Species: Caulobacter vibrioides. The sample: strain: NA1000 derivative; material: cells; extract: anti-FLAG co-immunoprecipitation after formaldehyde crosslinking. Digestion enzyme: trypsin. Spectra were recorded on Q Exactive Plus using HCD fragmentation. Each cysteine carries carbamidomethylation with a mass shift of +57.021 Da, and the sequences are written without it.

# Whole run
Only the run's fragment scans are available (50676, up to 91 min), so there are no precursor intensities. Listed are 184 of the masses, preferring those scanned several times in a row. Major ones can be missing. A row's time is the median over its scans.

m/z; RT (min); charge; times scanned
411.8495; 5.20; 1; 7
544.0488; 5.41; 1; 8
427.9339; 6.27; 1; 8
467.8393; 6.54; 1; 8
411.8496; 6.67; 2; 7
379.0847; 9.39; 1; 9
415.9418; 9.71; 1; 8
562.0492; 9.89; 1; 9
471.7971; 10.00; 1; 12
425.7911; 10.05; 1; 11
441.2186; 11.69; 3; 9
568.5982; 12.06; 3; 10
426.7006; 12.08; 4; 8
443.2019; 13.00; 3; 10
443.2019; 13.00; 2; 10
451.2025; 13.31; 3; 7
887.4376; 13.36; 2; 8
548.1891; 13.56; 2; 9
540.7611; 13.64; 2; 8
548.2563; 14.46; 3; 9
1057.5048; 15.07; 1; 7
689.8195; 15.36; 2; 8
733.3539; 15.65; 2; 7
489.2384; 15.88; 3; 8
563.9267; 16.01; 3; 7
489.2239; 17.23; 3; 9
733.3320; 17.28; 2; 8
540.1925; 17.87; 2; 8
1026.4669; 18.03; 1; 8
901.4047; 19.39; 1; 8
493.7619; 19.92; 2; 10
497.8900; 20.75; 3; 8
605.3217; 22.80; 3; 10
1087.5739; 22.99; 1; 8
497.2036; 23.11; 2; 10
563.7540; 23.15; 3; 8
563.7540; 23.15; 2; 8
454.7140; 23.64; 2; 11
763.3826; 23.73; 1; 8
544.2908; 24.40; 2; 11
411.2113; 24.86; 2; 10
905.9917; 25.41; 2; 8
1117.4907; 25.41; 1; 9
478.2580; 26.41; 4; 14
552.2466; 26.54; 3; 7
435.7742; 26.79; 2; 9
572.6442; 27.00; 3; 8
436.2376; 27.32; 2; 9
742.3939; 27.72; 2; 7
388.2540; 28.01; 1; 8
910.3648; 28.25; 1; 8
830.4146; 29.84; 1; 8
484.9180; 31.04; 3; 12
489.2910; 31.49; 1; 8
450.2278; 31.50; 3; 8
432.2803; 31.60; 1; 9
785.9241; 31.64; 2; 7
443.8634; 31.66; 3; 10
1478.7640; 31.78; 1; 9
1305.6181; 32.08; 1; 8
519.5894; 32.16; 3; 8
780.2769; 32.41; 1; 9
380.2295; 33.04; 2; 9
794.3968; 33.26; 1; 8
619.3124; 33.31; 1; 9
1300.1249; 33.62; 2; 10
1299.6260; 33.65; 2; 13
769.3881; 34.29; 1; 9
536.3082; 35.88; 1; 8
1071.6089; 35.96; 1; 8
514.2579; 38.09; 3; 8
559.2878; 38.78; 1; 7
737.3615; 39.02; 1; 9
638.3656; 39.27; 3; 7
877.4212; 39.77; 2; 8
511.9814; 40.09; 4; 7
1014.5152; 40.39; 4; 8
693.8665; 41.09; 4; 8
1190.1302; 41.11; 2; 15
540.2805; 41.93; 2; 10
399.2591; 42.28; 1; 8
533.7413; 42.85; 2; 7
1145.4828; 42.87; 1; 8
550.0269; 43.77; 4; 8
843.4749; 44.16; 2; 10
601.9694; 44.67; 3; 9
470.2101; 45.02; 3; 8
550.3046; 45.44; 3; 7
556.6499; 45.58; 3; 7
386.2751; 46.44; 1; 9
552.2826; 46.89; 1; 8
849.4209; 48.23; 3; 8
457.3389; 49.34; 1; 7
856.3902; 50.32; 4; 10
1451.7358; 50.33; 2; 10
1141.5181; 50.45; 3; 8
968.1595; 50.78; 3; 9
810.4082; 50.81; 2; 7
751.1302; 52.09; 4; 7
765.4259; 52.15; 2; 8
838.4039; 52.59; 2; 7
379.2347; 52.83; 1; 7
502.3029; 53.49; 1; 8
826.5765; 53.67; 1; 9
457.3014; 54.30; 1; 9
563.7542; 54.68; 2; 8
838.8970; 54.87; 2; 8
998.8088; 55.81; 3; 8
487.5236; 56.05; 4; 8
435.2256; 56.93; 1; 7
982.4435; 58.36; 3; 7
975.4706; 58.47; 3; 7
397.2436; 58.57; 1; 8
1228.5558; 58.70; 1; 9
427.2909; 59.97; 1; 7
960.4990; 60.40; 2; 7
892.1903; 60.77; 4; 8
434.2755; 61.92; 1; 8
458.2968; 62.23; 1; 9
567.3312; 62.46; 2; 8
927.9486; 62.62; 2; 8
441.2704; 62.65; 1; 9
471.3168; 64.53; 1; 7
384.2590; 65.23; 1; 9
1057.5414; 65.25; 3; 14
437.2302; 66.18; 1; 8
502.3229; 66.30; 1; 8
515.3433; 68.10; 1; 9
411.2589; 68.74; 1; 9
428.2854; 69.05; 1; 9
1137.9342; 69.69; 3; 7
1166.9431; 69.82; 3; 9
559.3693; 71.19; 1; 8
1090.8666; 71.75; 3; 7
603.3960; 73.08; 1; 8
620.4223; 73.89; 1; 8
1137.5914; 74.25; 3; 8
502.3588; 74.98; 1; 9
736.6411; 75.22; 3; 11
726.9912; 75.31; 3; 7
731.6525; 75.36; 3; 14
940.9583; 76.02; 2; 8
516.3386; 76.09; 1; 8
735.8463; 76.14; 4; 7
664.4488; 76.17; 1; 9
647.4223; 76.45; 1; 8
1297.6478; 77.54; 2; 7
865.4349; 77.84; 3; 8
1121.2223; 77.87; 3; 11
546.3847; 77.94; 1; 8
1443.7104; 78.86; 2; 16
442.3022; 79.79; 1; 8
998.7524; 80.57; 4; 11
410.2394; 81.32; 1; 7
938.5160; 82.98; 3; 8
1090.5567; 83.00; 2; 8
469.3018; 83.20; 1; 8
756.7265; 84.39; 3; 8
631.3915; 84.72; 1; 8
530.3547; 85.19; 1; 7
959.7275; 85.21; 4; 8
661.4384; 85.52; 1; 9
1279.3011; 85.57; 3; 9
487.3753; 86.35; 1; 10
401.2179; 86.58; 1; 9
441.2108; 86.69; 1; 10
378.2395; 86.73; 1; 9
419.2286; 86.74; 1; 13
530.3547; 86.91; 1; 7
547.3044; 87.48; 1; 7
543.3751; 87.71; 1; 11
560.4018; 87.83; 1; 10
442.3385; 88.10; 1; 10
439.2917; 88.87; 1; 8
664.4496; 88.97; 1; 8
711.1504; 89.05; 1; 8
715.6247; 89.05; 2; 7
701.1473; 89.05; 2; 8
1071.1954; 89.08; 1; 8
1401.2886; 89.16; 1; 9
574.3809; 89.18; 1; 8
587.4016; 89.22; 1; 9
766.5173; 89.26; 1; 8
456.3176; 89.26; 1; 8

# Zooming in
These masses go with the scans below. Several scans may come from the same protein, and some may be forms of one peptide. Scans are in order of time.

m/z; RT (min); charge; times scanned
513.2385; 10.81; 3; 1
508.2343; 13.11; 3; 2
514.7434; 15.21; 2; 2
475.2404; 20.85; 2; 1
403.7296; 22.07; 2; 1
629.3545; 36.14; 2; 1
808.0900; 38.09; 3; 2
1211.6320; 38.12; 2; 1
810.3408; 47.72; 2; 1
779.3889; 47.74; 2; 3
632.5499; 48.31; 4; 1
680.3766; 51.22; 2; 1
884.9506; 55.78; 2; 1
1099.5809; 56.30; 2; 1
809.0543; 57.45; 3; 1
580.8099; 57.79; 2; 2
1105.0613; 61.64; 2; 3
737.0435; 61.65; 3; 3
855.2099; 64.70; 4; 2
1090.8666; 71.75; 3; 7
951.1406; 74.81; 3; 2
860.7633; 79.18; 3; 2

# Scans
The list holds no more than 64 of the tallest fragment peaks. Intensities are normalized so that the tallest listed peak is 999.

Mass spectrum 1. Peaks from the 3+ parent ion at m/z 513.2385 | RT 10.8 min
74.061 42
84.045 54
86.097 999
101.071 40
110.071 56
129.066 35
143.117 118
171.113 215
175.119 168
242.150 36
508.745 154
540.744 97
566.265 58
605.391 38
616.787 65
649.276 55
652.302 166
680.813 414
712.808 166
Putative IDs:
* LGATDM(ox)NGTTNRDR 90%
Fragment ions: 175.119 = y1; 540.744 = y9²⁺; 712.808 = y13²⁺; 171.113 = b2; 242.150 = b3; 508.745 = y9-CH4SO²⁺; 680.813 = y13-CH4SO²⁺; 143.117 = a2; 101.071 = int GA-CO; 129.066 = int GA; 74.061 = T immonium; 86.097 = L/I immonium

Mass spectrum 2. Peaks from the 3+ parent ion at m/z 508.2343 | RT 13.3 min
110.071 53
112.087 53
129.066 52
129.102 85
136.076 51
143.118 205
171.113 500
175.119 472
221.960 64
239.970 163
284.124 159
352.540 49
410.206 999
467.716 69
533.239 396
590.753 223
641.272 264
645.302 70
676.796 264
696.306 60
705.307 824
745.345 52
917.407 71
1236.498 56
Against scan 1, the neutral mass is about 15.01 Da lighter. Shared peaks include that scan's b2 and y1. Shifted by that mass, divided by the ion's charge: that scan's y9²⁺ to 533.239, y13²⁺ to 705.307.
Putative IDs:
* LGATDMN(deam)GTTNRDR 95%
Fragment ions: 175.119 = y1; 410.206 = y7²⁺; 467.716 = y8²⁺; 533.239 = y9²⁺; 590.753 = y10²⁺; 641.272 = y11²⁺; 676.796 = y12²⁺; 705.307 = y13²⁺; 171.113 = b2; 917.407 = y8-NH3; 696.306 = y13-H2O²⁺; 143.118 = a2; 129.066 = int GA; 112.087 = R-NH3 immonium

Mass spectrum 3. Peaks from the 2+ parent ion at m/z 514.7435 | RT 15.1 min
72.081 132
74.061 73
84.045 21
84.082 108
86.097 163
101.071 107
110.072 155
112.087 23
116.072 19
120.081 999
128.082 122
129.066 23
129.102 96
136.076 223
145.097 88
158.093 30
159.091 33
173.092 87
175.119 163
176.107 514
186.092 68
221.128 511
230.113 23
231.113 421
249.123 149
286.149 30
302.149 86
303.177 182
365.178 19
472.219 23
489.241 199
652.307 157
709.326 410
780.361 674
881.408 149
Putative IDs:
* FTAGYGEQR 99%
Fragment ions: 175.119 = y1; 303.177 = y2; 489.241 = y4; 652.307 = y5; 709.326 = y6; 780.361 = y7; 881.408 = y8; 249.123 = b2; 158.093 = y1-NH3; 286.149 = y2-NH3; 472.219 = y4-NH3; 231.113 = b2-H2O; 302.149 = b3-H2O; 221.128 = a2; 129.066 = int AG; 145.097 = int TA-CO; 173.092 = int TA; 230.113 = int TAG; 74.061 = T immonium; 84.045 = E-H2O immonium; 101.071 = Q immonium; 112.087 = R-NH3 immonium; 120.081 = F immonium; 136.076 = Y immonium

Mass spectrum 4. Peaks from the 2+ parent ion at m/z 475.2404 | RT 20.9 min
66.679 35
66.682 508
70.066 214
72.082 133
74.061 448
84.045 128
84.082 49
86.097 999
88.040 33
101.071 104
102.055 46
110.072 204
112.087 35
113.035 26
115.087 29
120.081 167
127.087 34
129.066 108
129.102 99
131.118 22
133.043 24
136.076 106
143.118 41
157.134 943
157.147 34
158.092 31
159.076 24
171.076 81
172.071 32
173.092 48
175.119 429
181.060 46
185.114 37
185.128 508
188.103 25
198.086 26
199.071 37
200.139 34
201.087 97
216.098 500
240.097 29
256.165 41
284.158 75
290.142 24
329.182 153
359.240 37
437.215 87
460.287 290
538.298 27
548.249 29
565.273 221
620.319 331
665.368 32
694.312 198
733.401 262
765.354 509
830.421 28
Putative IDs:
* ALAEQFDR 99%
Fragment ions: 175.119 = y1; 290.142 = y2; 437.215 = y3; 565.273 = y4; 694.312 = y5; 765.354 = y6; 185.128 = b2; 256.165 = b3; 158.092 = y1-NH3; 548.249 = y4-NH3; 157.134 = a2; 173.092 = int AE-CO; 201.087 = int AE; 84.045 = E-H2O immonium; 86.097 = L/I immonium; 88.040 = D immonium; 101.071 = Q immonium; 102.055 = E immonium; 112.087 = R-NH3 immonium; 120.081 = F immonium

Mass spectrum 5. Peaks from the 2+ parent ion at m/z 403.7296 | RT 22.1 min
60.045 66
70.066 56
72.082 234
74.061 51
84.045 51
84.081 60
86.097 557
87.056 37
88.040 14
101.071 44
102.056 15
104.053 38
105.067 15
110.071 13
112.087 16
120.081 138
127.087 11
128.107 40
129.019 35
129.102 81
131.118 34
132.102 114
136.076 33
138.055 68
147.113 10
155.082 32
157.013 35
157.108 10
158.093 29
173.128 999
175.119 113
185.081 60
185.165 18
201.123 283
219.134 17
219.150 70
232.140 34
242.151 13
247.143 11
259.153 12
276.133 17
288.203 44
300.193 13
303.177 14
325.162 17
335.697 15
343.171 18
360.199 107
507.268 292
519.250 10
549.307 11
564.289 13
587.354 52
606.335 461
Putative IDs:
* SIVFQGR 99%
Fragment ions: 175.119 = y1; 232.140 = y2; 360.199 = y3; 507.268 = y4; 606.335 = y5; 201.123 = b2; 300.193 = b3; 157.108 = y1-H2O; 158.093 = y1-NH3; 343.171 = y3-NH3; 60.045 = a1; 173.128 = a2; 219.150 = int VF-CO; 247.143 = int VF; 276.133 = int FQ; 72.082 = V immonium; 84.045 = Q-NH3 immonium; 86.097 = L/I immonium; 101.071 = Q immonium; 112.087 = R-NH3 immonium; 120.081 = F immonium

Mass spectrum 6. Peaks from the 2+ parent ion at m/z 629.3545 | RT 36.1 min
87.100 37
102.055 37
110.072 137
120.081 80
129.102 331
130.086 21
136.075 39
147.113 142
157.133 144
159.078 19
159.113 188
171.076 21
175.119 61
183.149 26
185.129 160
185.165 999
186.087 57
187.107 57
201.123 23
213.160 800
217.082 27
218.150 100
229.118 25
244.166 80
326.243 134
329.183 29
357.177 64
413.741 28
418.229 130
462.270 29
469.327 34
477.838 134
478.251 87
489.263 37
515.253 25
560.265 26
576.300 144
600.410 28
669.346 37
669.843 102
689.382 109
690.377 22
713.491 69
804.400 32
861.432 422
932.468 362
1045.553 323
Putative IDs:
* LVLAGDISAAEAK 99%
Fragment ions: 147.113 = y1; 218.150 = y2; 418.229 = y4; 489.263 = y5; 576.300 = y6; 689.382 = y7; 861.432 = y9; 932.468 = y10; 1045.553 = y11; 213.160 = b2; 326.243 = b3; 129.102 = y1-H2O; 130.086 = y1-NH3; 201.123 = y2-NH3; 329.183 = y3-H2O; 185.165 = a2; 157.133 = int LA-CO; 159.078 = int SA; 185.129 = int LA; 229.118 = int DI; 357.177 = int LAGD; 102.055 = E immonium

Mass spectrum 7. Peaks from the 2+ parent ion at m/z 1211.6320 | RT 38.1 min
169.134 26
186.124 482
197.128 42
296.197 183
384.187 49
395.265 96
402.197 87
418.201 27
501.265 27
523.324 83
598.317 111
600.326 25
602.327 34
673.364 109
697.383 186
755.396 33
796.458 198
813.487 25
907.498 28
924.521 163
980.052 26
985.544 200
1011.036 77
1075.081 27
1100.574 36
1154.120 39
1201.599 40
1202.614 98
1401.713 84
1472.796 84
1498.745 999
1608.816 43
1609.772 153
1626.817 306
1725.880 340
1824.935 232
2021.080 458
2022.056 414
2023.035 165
Putative IDs:
* DTGKPVVVQPAETDAQIAALNER 99%
Fragment ions: 418.201 = y3; 602.327 = y5; 673.364 = y6; 985.544 = y9; 1100.574 = y10; 1201.599 = y11; 1401.713 = y13; 1498.745 = y14; 1626.817 = y15; 1725.880 = y16; 1824.935 = y17; 2021.080 = y19; 1011.036 = y19²⁺; 1075.081 = y20²⁺; 1154.120 = y22²⁺; 402.197 = b4; 598.317 = b6; 697.383 = b7; 796.458 = b8; 924.521 = b9; 1608.816 = y15-H2O; 1609.772 = y15-NH3; 384.187 = b4-H2O; 907.498 = b9-NH3; 1202.614 = precursor-H2O²⁺; 169.134 = int PV-CO; 186.124 = int GK; 197.128 = int PV; 296.197 = int PVV; 395.265 = int PVVV; 523.324 = int PVVVQ

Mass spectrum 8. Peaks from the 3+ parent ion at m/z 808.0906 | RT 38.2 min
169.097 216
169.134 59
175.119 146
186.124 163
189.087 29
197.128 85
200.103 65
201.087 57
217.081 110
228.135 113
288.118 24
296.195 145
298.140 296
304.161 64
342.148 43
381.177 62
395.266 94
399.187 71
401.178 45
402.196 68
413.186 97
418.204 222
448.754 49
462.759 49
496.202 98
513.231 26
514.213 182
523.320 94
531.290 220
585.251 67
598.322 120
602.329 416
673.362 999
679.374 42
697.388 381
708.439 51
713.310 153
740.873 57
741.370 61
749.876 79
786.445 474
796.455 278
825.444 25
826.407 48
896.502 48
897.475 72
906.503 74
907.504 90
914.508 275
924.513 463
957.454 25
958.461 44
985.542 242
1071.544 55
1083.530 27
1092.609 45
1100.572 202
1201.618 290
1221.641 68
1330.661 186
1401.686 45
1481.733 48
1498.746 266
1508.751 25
The same neutral mass as scan 7, in a different charge state and at about the same time. Recurring here: that scan's y3, y5, y6, y9, y10, y11, y13 and y14.
Putative IDs:
* DTGKPVVVQPAETDAQIAALNER 99%
Fragment ions: 175.119 = y1; 304.161 = y2; 418.204 = y3; 531.290 = y4; 602.329 = y5; 673.362 = y6; 786.445 = y7; 914.508 = y8; 985.542 = y9; 1100.572 = y10; 1201.618 = y11; 1330.661 = y12; 1401.686 = y13; 1498.746 = y14; 749.876 = y14²⁺; 217.081 = b2; 402.196 = b4; 598.322 = b6; 697.388 = b7; 796.455 = b8; 924.513 = b9; 462.759 = b9²⁺; 1092.609 = b11; 1221.641 = b12; 1508.751 = b15; 401.178 = y3-NH3; 896.502 = y8-H2O; 897.475 = y8-NH3; 448.754 = y8-H2O²⁺; 1083.530 = y10-NH3; 1481.733 = y14-NH3; 740.873 = y14-H2O²⁺; 741.370 = y14-NH3²⁺; 679.374 = b7-H2O; 906.503 = b9-H2O; 907.504 = b9-NH3; 189.087 = a2; 169.097 = int PA; 169.134 = int PV-CO; 186.124 = int GK; 197.128 = int PV; 200.103 = int AQ; 201.087 = int AE; 228.135 = int VQ; 288.118 = int TDA; 296.195 = int PVV; 298.140 = int PAE; 395.266 = int PVVV; 399.187 = int PAET; 514.213 = int PAETD; 523.320 = int PVVVQ; 585.251 = int PAETDA

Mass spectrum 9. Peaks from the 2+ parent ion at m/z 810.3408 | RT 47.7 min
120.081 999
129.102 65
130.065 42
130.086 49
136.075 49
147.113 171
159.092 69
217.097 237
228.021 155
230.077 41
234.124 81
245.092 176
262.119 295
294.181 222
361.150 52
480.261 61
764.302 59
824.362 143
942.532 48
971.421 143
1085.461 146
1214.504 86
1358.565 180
Putative IDs:
* FNGSENFNDDWFK 99%
Fragment ions: 147.113 = y1; 294.181 = y2; 480.261 = y3; 824.362 = y6; 971.421 = y7; 1085.461 = y8; 1214.504 = y9; 1358.565 = y11; 262.119 = b2; 129.102 = y1-H2O; 130.086 = y1-NH3; 245.092 = b2-NH3; 234.124 = a2; 230.077 = int ND; 120.081 = F immonium; 159.092 = W immonium

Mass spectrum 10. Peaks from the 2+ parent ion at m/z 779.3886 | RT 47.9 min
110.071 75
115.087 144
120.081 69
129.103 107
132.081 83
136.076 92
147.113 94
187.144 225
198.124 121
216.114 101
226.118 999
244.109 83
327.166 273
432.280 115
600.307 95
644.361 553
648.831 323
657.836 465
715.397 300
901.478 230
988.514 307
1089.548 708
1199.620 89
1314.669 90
Putative IDs:
* GWPQTSWAPDATLK 99%
Fragment ions: 147.113 = y1; 432.280 = y4; 644.361 = y6; 715.397 = y7; 901.478 = y8; 988.514 = y9; 1089.548 = y10; 1314.669 = y12; 657.836 = y12²⁺; 244.109 = b2; 129.103 = y1-H2O; 1199.620 = y11-H2O; 600.307 = y11-H2O²⁺; 648.831 = y12-H2O²⁺; 216.114 = a2; 198.124 = int PQ-CO; 226.118 = int PQ; 327.166 = int PQT

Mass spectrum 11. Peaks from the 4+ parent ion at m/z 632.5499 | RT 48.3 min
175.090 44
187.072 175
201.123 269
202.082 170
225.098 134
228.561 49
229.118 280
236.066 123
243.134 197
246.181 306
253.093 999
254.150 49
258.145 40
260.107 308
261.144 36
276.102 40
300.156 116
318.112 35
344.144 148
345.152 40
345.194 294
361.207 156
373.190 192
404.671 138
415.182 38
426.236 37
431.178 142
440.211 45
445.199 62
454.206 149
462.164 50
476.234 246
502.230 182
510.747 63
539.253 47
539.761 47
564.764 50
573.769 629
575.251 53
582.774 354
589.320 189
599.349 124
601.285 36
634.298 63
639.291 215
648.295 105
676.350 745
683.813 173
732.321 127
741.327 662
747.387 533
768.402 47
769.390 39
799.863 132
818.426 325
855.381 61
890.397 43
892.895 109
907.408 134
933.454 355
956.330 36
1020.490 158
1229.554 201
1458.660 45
Putative IDs:
* DHPYGHTVIGSMADLDAASLDDVK 99%
Fragment ions: 246.181 = y2; 361.207 = y3; 476.234 = y4; 589.320 = y5; 676.350 = y6; 747.387 = y7; 818.426 = y8; 933.454 = y9; 253.093 = b2; 404.671 = b7²⁺; 907.408 = b8; 454.206 = b8²⁺; 1020.490 = b9; 510.747 = b9²⁺; 539.253 = b10²⁺; 582.774 = b11²⁺; 648.295 = b12²⁺; 683.813 = b13²⁺; 741.327 = b14²⁺; 855.381 = b16²⁺; 445.199 = b8-H2O²⁺; 573.769 = b11-H2O²⁺; 639.291 = b12-H2O²⁺; 732.321 = b14-H2O²⁺; 225.098 = a2; 187.072 = int AD; 201.123 = int TV; 229.118 = int DL; 258.145 = int IGS; 276.102 = int GSM; 300.156 = int ADL; 318.112 = int MAD; 344.144 = int DLD; 415.182 = int ADLD; 431.178 = int SLDD

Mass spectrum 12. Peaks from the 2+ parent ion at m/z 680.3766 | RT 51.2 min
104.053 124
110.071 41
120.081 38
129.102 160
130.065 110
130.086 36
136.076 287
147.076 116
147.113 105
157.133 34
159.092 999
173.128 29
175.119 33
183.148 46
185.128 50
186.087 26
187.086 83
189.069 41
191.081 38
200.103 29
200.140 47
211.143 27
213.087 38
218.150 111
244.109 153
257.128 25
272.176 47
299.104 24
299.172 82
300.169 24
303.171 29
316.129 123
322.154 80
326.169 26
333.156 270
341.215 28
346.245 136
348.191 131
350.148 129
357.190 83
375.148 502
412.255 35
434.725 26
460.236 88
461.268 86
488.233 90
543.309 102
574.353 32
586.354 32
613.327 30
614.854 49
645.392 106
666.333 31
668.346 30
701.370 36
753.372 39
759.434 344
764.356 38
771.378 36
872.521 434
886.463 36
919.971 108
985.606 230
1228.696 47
Putative IDs:
* MGWLLNAIDKAK 99%
Fragment ions: 147.113 = y1; 218.150 = y2; 346.245 = y3; 461.268 = y4; 574.353 = y5; 645.392 = y6; 759.434 = y7; 872.521 = y8; 985.606 = y9; 1228.696 = y11; 614.854 = y11²⁺; 189.069 = b2; 375.148 = b3; 488.233 = b4; 129.102 = y1-H2O; 130.086 = y1-NH3; 200.140 = y2-H2O; 460.236 = a4; 157.133 = int AI-CO; 185.128 = int AI; 186.087 = int NA; 244.109 = int GW; 272.176 = int WL-CO; 299.172 = int LNA; 300.169 = int WL; 341.215 = int LLN; 357.190 = int GWL; 412.255 = int LLNA; 104.053 = M immonium; 159.092 = W immonium

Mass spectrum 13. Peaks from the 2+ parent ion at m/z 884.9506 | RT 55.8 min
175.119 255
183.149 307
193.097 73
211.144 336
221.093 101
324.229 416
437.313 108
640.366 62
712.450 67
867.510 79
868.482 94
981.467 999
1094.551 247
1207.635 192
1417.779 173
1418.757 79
Putative IDs:
* GYMPILLPSGETAYTR 90%
Fragment ions: 175.119 = y1; 981.467 = y9; 1094.551 = y10; 1207.635 = y11; 1417.779 = y13; 221.093 = b2; 193.097 = a2; 183.149 = int PI-CO; 211.144 = int PI; 324.229 = int PIL; 437.313 = int PILL

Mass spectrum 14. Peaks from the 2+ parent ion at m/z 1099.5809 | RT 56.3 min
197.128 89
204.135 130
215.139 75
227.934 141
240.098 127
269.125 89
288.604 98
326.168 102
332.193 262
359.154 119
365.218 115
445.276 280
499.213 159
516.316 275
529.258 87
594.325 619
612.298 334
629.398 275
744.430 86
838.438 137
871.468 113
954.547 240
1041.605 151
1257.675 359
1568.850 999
Putative IDs:
* ITEQGTPTLTDSPLDLAIQGK 99%
Fragment ions: 204.135 = y2; 332.193 = y3; 445.276 = y4; 516.316 = y5; 629.398 = y6; 744.430 = y7; 954.547 = y9; 1041.605 = y10; 1257.675 = y12; 1568.850 = y15; 215.139 = b2; 529.258 = b5; 197.128 = b2-H2O; 326.168 = b3-H2O; 612.298 = b6-H2O; 359.154 = int TEQ

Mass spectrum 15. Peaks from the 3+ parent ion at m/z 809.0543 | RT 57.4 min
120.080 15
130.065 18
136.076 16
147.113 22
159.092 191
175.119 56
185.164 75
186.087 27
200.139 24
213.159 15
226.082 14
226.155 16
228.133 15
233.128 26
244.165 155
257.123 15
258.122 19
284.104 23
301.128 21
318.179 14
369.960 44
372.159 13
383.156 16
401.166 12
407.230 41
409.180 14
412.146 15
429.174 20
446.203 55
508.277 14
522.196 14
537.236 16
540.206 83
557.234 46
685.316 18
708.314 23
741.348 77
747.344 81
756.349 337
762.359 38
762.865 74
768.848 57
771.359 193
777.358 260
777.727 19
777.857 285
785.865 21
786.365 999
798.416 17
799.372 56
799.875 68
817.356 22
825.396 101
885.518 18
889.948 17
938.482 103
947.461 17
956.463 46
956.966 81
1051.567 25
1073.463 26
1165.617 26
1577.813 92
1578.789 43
Putative IDs:
* QGENQPYGQAWNIITESTYPK with an M+1 precursor 99%
Fragment ions: 147.113 = y1; 244.165 = y2; 407.230 = y3; 508.277 = y4; 825.396 = y7; 938.482 = y8; 1051.567 = y9; 1165.617 = y10; 186.087 = b2; 429.174 = b4; 557.234 = b5; 817.356 = b7; 1073.463 = b10; 226.155 = y2-H2O; 412.146 = b4-NH3; 540.206 = b5-NH3; 257.123 = int GQA; 446.203 = int QPYG; 136.076 = Y immonium; 159.092 = W immonium

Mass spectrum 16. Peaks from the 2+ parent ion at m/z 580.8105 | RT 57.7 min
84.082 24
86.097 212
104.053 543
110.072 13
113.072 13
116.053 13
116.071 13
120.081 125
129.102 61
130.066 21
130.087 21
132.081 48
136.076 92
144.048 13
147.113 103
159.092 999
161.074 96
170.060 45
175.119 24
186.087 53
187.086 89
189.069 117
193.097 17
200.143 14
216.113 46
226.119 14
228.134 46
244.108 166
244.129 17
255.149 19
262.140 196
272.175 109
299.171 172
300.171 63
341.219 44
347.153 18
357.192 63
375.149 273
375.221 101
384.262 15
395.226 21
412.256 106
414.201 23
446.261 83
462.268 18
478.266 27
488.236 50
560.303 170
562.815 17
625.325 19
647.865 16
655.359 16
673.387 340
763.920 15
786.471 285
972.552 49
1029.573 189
Against scan 12, this peptide measures about 199.13 Da lighter. Shared peaks include scan 12's b2, b3, b4 and y1. Moved by the same mass: scan 12's y4 to 262.140 (y2 here), y5 to 375.221 (y3 here), y6 to 446.261 (y4 here), y7 to 560.303 (y5 here), y8 to 673.387 (y6 here).
Putative IDs:
* MGWLLNAIDK 99%
Fragment ions: 147.113 = y1; 262.140 = y2; 375.221 = y3; 446.261 = y4; 560.303 = y5; 673.387 = y6; 786.471 = y7; 972.552 = y8; 1029.573 = y9; 189.069 = b2; 375.149 = b3; 488.236 = b4; 129.102 = y1-H2O; 130.087 = y1-NH3; 244.129 = y2-H2O; 478.266 = y8-NH3²⁺; 161.074 = a2; 347.153 = a3; 186.087 = int NA; 216.113 = int GW-CO; 228.134 = int LN; 244.108 = int GW; 272.175 = int WL-CO; 299.171 = int LNA; 300.171 = int WL; 341.219 = int LLN; 357.192 = int GWL; 412.256 = int LLNA; 414.201 = int NAID; 84.082 = K-NH3 immonium; 86.097 = L/I immonium; 104.053 = M immonium; 159.092 = W immonium

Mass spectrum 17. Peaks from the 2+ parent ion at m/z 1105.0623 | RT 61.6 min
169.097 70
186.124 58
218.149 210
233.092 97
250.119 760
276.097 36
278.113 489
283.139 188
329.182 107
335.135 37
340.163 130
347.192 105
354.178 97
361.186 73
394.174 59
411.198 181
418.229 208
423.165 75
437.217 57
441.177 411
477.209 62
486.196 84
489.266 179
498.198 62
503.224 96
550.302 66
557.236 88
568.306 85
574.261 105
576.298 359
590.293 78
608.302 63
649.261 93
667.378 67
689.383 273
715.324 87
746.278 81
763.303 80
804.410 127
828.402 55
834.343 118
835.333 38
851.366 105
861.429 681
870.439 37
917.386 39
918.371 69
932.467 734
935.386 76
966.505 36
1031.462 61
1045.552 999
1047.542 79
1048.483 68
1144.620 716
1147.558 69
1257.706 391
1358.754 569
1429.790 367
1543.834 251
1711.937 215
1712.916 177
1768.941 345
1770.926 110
Against scan 6, the neutral mass is about 951.42 Da heavier. The peaks in common include that scan's y2, y4, y5, y6, y7, y9, y10 and y11.
Putative IDs:
* NYYGPANATLVLAGDISAAEAK 99%
Fragment ions: 218.149 = y2; 347.192 = y3; 418.229 = y4; 489.266 = y5; 576.298 = y6; 689.383 = y7; 804.410 = y8; 861.429 = y9; 932.467 = y10; 1045.552 = y11; 1144.620 = y12; 1257.706 = y13; 1358.754 = y14; 1429.790 = y15; 1543.834 = y16; 1768.941 = y19; 966.505 = y20²⁺; 278.113 = b2; 441.177 = b3; 498.198 = b4; 851.366 = b8; 329.182 = y3-H2O; 423.165 = b3-H2O; 649.261 = b6-NH3; 763.303 = b7-NH3; 834.343 = b8-NH3; 935.386 = b9-NH3; 250.119 = a2; 169.097 = int PA; 283.139 = int PAN; 340.163 = int GPAN; 354.178 = int PANA; 568.306 = int PANATL

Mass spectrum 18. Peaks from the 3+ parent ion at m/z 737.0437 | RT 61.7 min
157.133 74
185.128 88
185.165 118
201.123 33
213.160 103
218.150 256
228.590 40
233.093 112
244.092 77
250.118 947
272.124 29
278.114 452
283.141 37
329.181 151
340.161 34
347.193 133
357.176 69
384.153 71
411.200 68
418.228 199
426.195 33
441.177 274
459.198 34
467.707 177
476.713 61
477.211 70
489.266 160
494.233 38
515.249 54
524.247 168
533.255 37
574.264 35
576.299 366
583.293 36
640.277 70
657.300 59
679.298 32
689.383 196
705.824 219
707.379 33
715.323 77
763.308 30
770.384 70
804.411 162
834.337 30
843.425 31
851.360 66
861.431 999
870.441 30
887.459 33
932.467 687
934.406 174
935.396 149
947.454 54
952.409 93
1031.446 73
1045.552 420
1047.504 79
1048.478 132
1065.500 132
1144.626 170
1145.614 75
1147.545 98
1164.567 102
Same neutral mass as scan 17, at another charge and at about the same time. Recurring here: that scan's y5, y6, y7, y8, y9, y10, y11 and y12.
Putative IDs:
* NYYGPANATLVLAGDISAAEAK 99%
Fragment ions: 218.150 = y2; 347.193 = y3; 418.228 = y4; 489.266 = y5; 576.299 = y6; 689.383 = y7; 804.411 = y8; 861.431 = y9; 932.467 = y10; 1045.552 = y11; 1144.626 = y12; 278.114 = b2; 441.177 = b3; 851.360 = b8; 952.409 = b9; 1065.500 = b10; 1164.567 = b11; 201.123 = y2-NH3; 329.181 = y3-H2O; 843.425 = y9-H2O; 763.308 = b7-NH3; 834.337 = b8-NH3; 934.406 = b9-H2O; 935.396 = b9-NH3; 1048.478 = b10-NH3; 1147.545 = b11-NH3; 250.118 = a2; 157.133 = int LA-CO; 185.128 = int LA; 185.165 = int LV-CO; 213.160 = int LV; 244.092 = int AGD; 272.124 = int AAE; 283.141 = int PAN; 340.161 = int GPAN; 357.176 = int LAGD; 384.153 = int YYG

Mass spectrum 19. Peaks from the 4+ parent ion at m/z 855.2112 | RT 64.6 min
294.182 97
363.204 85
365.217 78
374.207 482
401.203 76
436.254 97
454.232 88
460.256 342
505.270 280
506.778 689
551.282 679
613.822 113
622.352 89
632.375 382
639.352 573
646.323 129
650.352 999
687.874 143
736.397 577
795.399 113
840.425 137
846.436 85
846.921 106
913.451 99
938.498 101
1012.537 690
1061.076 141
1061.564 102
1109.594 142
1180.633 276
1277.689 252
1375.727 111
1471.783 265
Putative IDs:
* TLADLQAAATAQAAPPLAGDVPPPPAPPADPAVAFK 90%
Fragment ions: 294.182 = y2; 365.217 = y3; 632.375 = y6; 374.207 = y7²⁺; 1012.537 = y10; 506.778 = y10²⁺; 1180.633 = y12; 1277.689 = y13; 639.352 = y13²⁺; 687.874 = y14²⁺; 1471.783 = y15; 736.397 = y15²⁺; 1061.076 = y22²⁺; 401.203 = b4; 938.498 = b10-H2O; 363.204 = int PPPA; 436.254 = int PPLAG; 454.232 = int PLAGD; 460.256 = int PPPPA; 551.282 = int PPLAGD

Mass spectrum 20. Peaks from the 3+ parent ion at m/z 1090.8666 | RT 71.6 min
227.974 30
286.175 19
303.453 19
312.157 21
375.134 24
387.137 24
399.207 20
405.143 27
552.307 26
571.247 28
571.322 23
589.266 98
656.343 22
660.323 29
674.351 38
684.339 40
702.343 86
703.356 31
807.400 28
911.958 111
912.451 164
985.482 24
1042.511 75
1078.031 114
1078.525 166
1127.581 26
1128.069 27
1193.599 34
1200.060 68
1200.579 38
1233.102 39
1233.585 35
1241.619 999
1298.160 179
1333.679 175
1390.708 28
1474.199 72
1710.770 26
Putative IDs: no peptide assigned

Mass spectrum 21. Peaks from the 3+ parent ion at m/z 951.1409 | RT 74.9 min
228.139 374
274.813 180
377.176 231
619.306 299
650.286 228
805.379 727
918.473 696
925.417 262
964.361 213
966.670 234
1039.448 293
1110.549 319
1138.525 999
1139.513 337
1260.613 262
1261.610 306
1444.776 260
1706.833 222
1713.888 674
Putative IDs:
* DRTNYFQNVPTAALDQVLWLESDR 90%
Fragment ions: 377.176 = y3; 619.306 = y5; 805.379 = y6; 918.473 = y7; 1260.613 = y10; 1713.888 = y15; 650.286 = b5; 925.417 = b7; 1039.448 = b8; 1138.525 = b9; 1706.833 = b15; 1261.610 = y10 iso1

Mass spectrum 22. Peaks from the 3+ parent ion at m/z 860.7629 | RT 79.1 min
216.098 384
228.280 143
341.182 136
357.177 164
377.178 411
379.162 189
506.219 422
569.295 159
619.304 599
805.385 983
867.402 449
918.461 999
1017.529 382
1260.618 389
Against scan 21, the neutral mass is about 271.13 Da lighter. The peaks in common include that scan's y3, y5, y6, y7 and y10. Moved by the same mass: scan 21's b5 to 379.162 (b3 here), b9 to 867.402 (b7 here).
Putative IDs:
* TNYFQNVPTAALDQVLWLESDR 90%
Fragment ions: 377.178 = y3; 506.219 = y4; 619.304 = y5; 805.385 = y6; 918.461 = y7; 1017.529 = y8; 1260.618 = y10; 216.098 = b2; 379.162 = b3; 867.402 = b7; 341.182 = int PTAA; 357.177 = int LDQ; 569.295 = int PTAALD

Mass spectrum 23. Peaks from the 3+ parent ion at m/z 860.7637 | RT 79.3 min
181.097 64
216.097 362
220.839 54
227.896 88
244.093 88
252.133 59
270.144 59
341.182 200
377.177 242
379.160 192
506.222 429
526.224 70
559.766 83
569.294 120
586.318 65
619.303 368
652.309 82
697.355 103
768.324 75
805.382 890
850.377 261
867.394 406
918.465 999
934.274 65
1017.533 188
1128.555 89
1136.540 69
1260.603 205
Same precursor as scan 22 and at about the same time. The peaks in common include that scan's b3, b7, y3, y4, y5, y6, y7 and y8.
Putative IDs:
* TNYFQNVPTAALDQVLWLESDR 99%
Fragment ions: 377.177 = y3; 506.222 = y4; 619.303 = y5; 805.382 = y6; 918.465 = y7; 1017.533 = y8; 216.097 = b2; 379.160 = b3; 526.224 = b4; 768.324 = b6; 867.394 = b7; 1136.540 = b10; 1128.555 = y9-NH3; 850.377 = b7-NH3; 244.093 = int DQ; 252.133 = int PTA-H2O; 270.144 = int PTA; 341.182 = int PTAA; 569.294 = int PTAALD

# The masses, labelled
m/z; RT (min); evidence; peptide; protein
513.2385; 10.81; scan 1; LGATDM(ox)NGTTNRDR; M16 family peptidase (A0A0H3CB39)
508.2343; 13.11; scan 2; LGATDMN(deam)GTTNRDR; M16 family peptidase (A0A0H3CB39)
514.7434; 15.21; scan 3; FTAGYGEQR; purQ
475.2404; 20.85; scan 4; ALAEQFDR; Glycosyltransferase (A0A0H3C5G2)
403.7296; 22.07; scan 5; SIVFQGR; ybgF
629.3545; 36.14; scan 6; LVLAGDISAAEAK; M16 family peptidase (A0A0H3CB39)
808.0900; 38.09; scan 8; DTGKPVVVQPAETDAQIAALNER; ybgF
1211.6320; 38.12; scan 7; DTGKPVVVQPAETDAQIAALNER; ybgF
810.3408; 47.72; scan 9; FNGSENFNDDWFK; M16 family peptidase (A0A0H3CB39)
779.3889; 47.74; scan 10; GWPQTSWAPDATLK; ybgF
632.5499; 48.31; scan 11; DHPYGHTVIGSMADLDAASLDDVK; M16 family peptidase (A0A0H3CB39)
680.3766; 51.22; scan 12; MGWLLNAIDKAK; M16 family peptidase (A0A0H3CB39)
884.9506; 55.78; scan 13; GYMPILLPSGETAYTR; flgG
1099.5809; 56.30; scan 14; ITEQGTPTLTDSPLDLAIQGK; flgG
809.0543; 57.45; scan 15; QGENQPYGQAWNIITESTYPK with an M+1 precursor; M16 family peptidase (A0A0H3CB39)
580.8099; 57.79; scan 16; MGWLLNAIDK; M16 family peptidase (A0A0H3CB39)
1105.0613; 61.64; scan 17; NYYGPANATLVLAGDISAAEAK; M16 family peptidase (A0A0H3CB39)
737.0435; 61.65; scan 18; NYYGPANATLVLAGDISAAEAK; M16 family peptidase (A0A0H3CB39)
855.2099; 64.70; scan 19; TLADLQAAATAQAAPPLAGDVPPPPAPPADPAVAFK; ybgF
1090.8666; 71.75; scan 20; no label; -
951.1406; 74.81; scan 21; DRTNYFQNVPTAALDQVLWLESDR; M16 family peptidase (A0A0H3CB39)
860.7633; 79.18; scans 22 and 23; TNYFQNVPTAALDQVLWLESDR; M16 family peptidase (A0A0H3CB39)

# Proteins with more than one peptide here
- Scans 1, 2, 6, 9, 11, 12, 15, 16, 17, 18, 21, 22 and 23: 10 peptides of M16 family peptidase (CCNA_02661, A0A0H3CB39). These scans cover residues 112-124, 129-176, 190-234 and 239-260 of its 935 residues.
- Scans 5, 7, 8, 10 and 19: 4 peptides of Cell division coordinator CpoB (ybgF, A0A0H3CBB8). These scans cover residues 51-80, 129-164 and 225-238 of its 284 residues.
- Scans 13 and 14: 2 peptides of Flagellar basal-body rod protein FlgG (flgG, Q06172). These scans cover residues 80-116 of its 262 residues.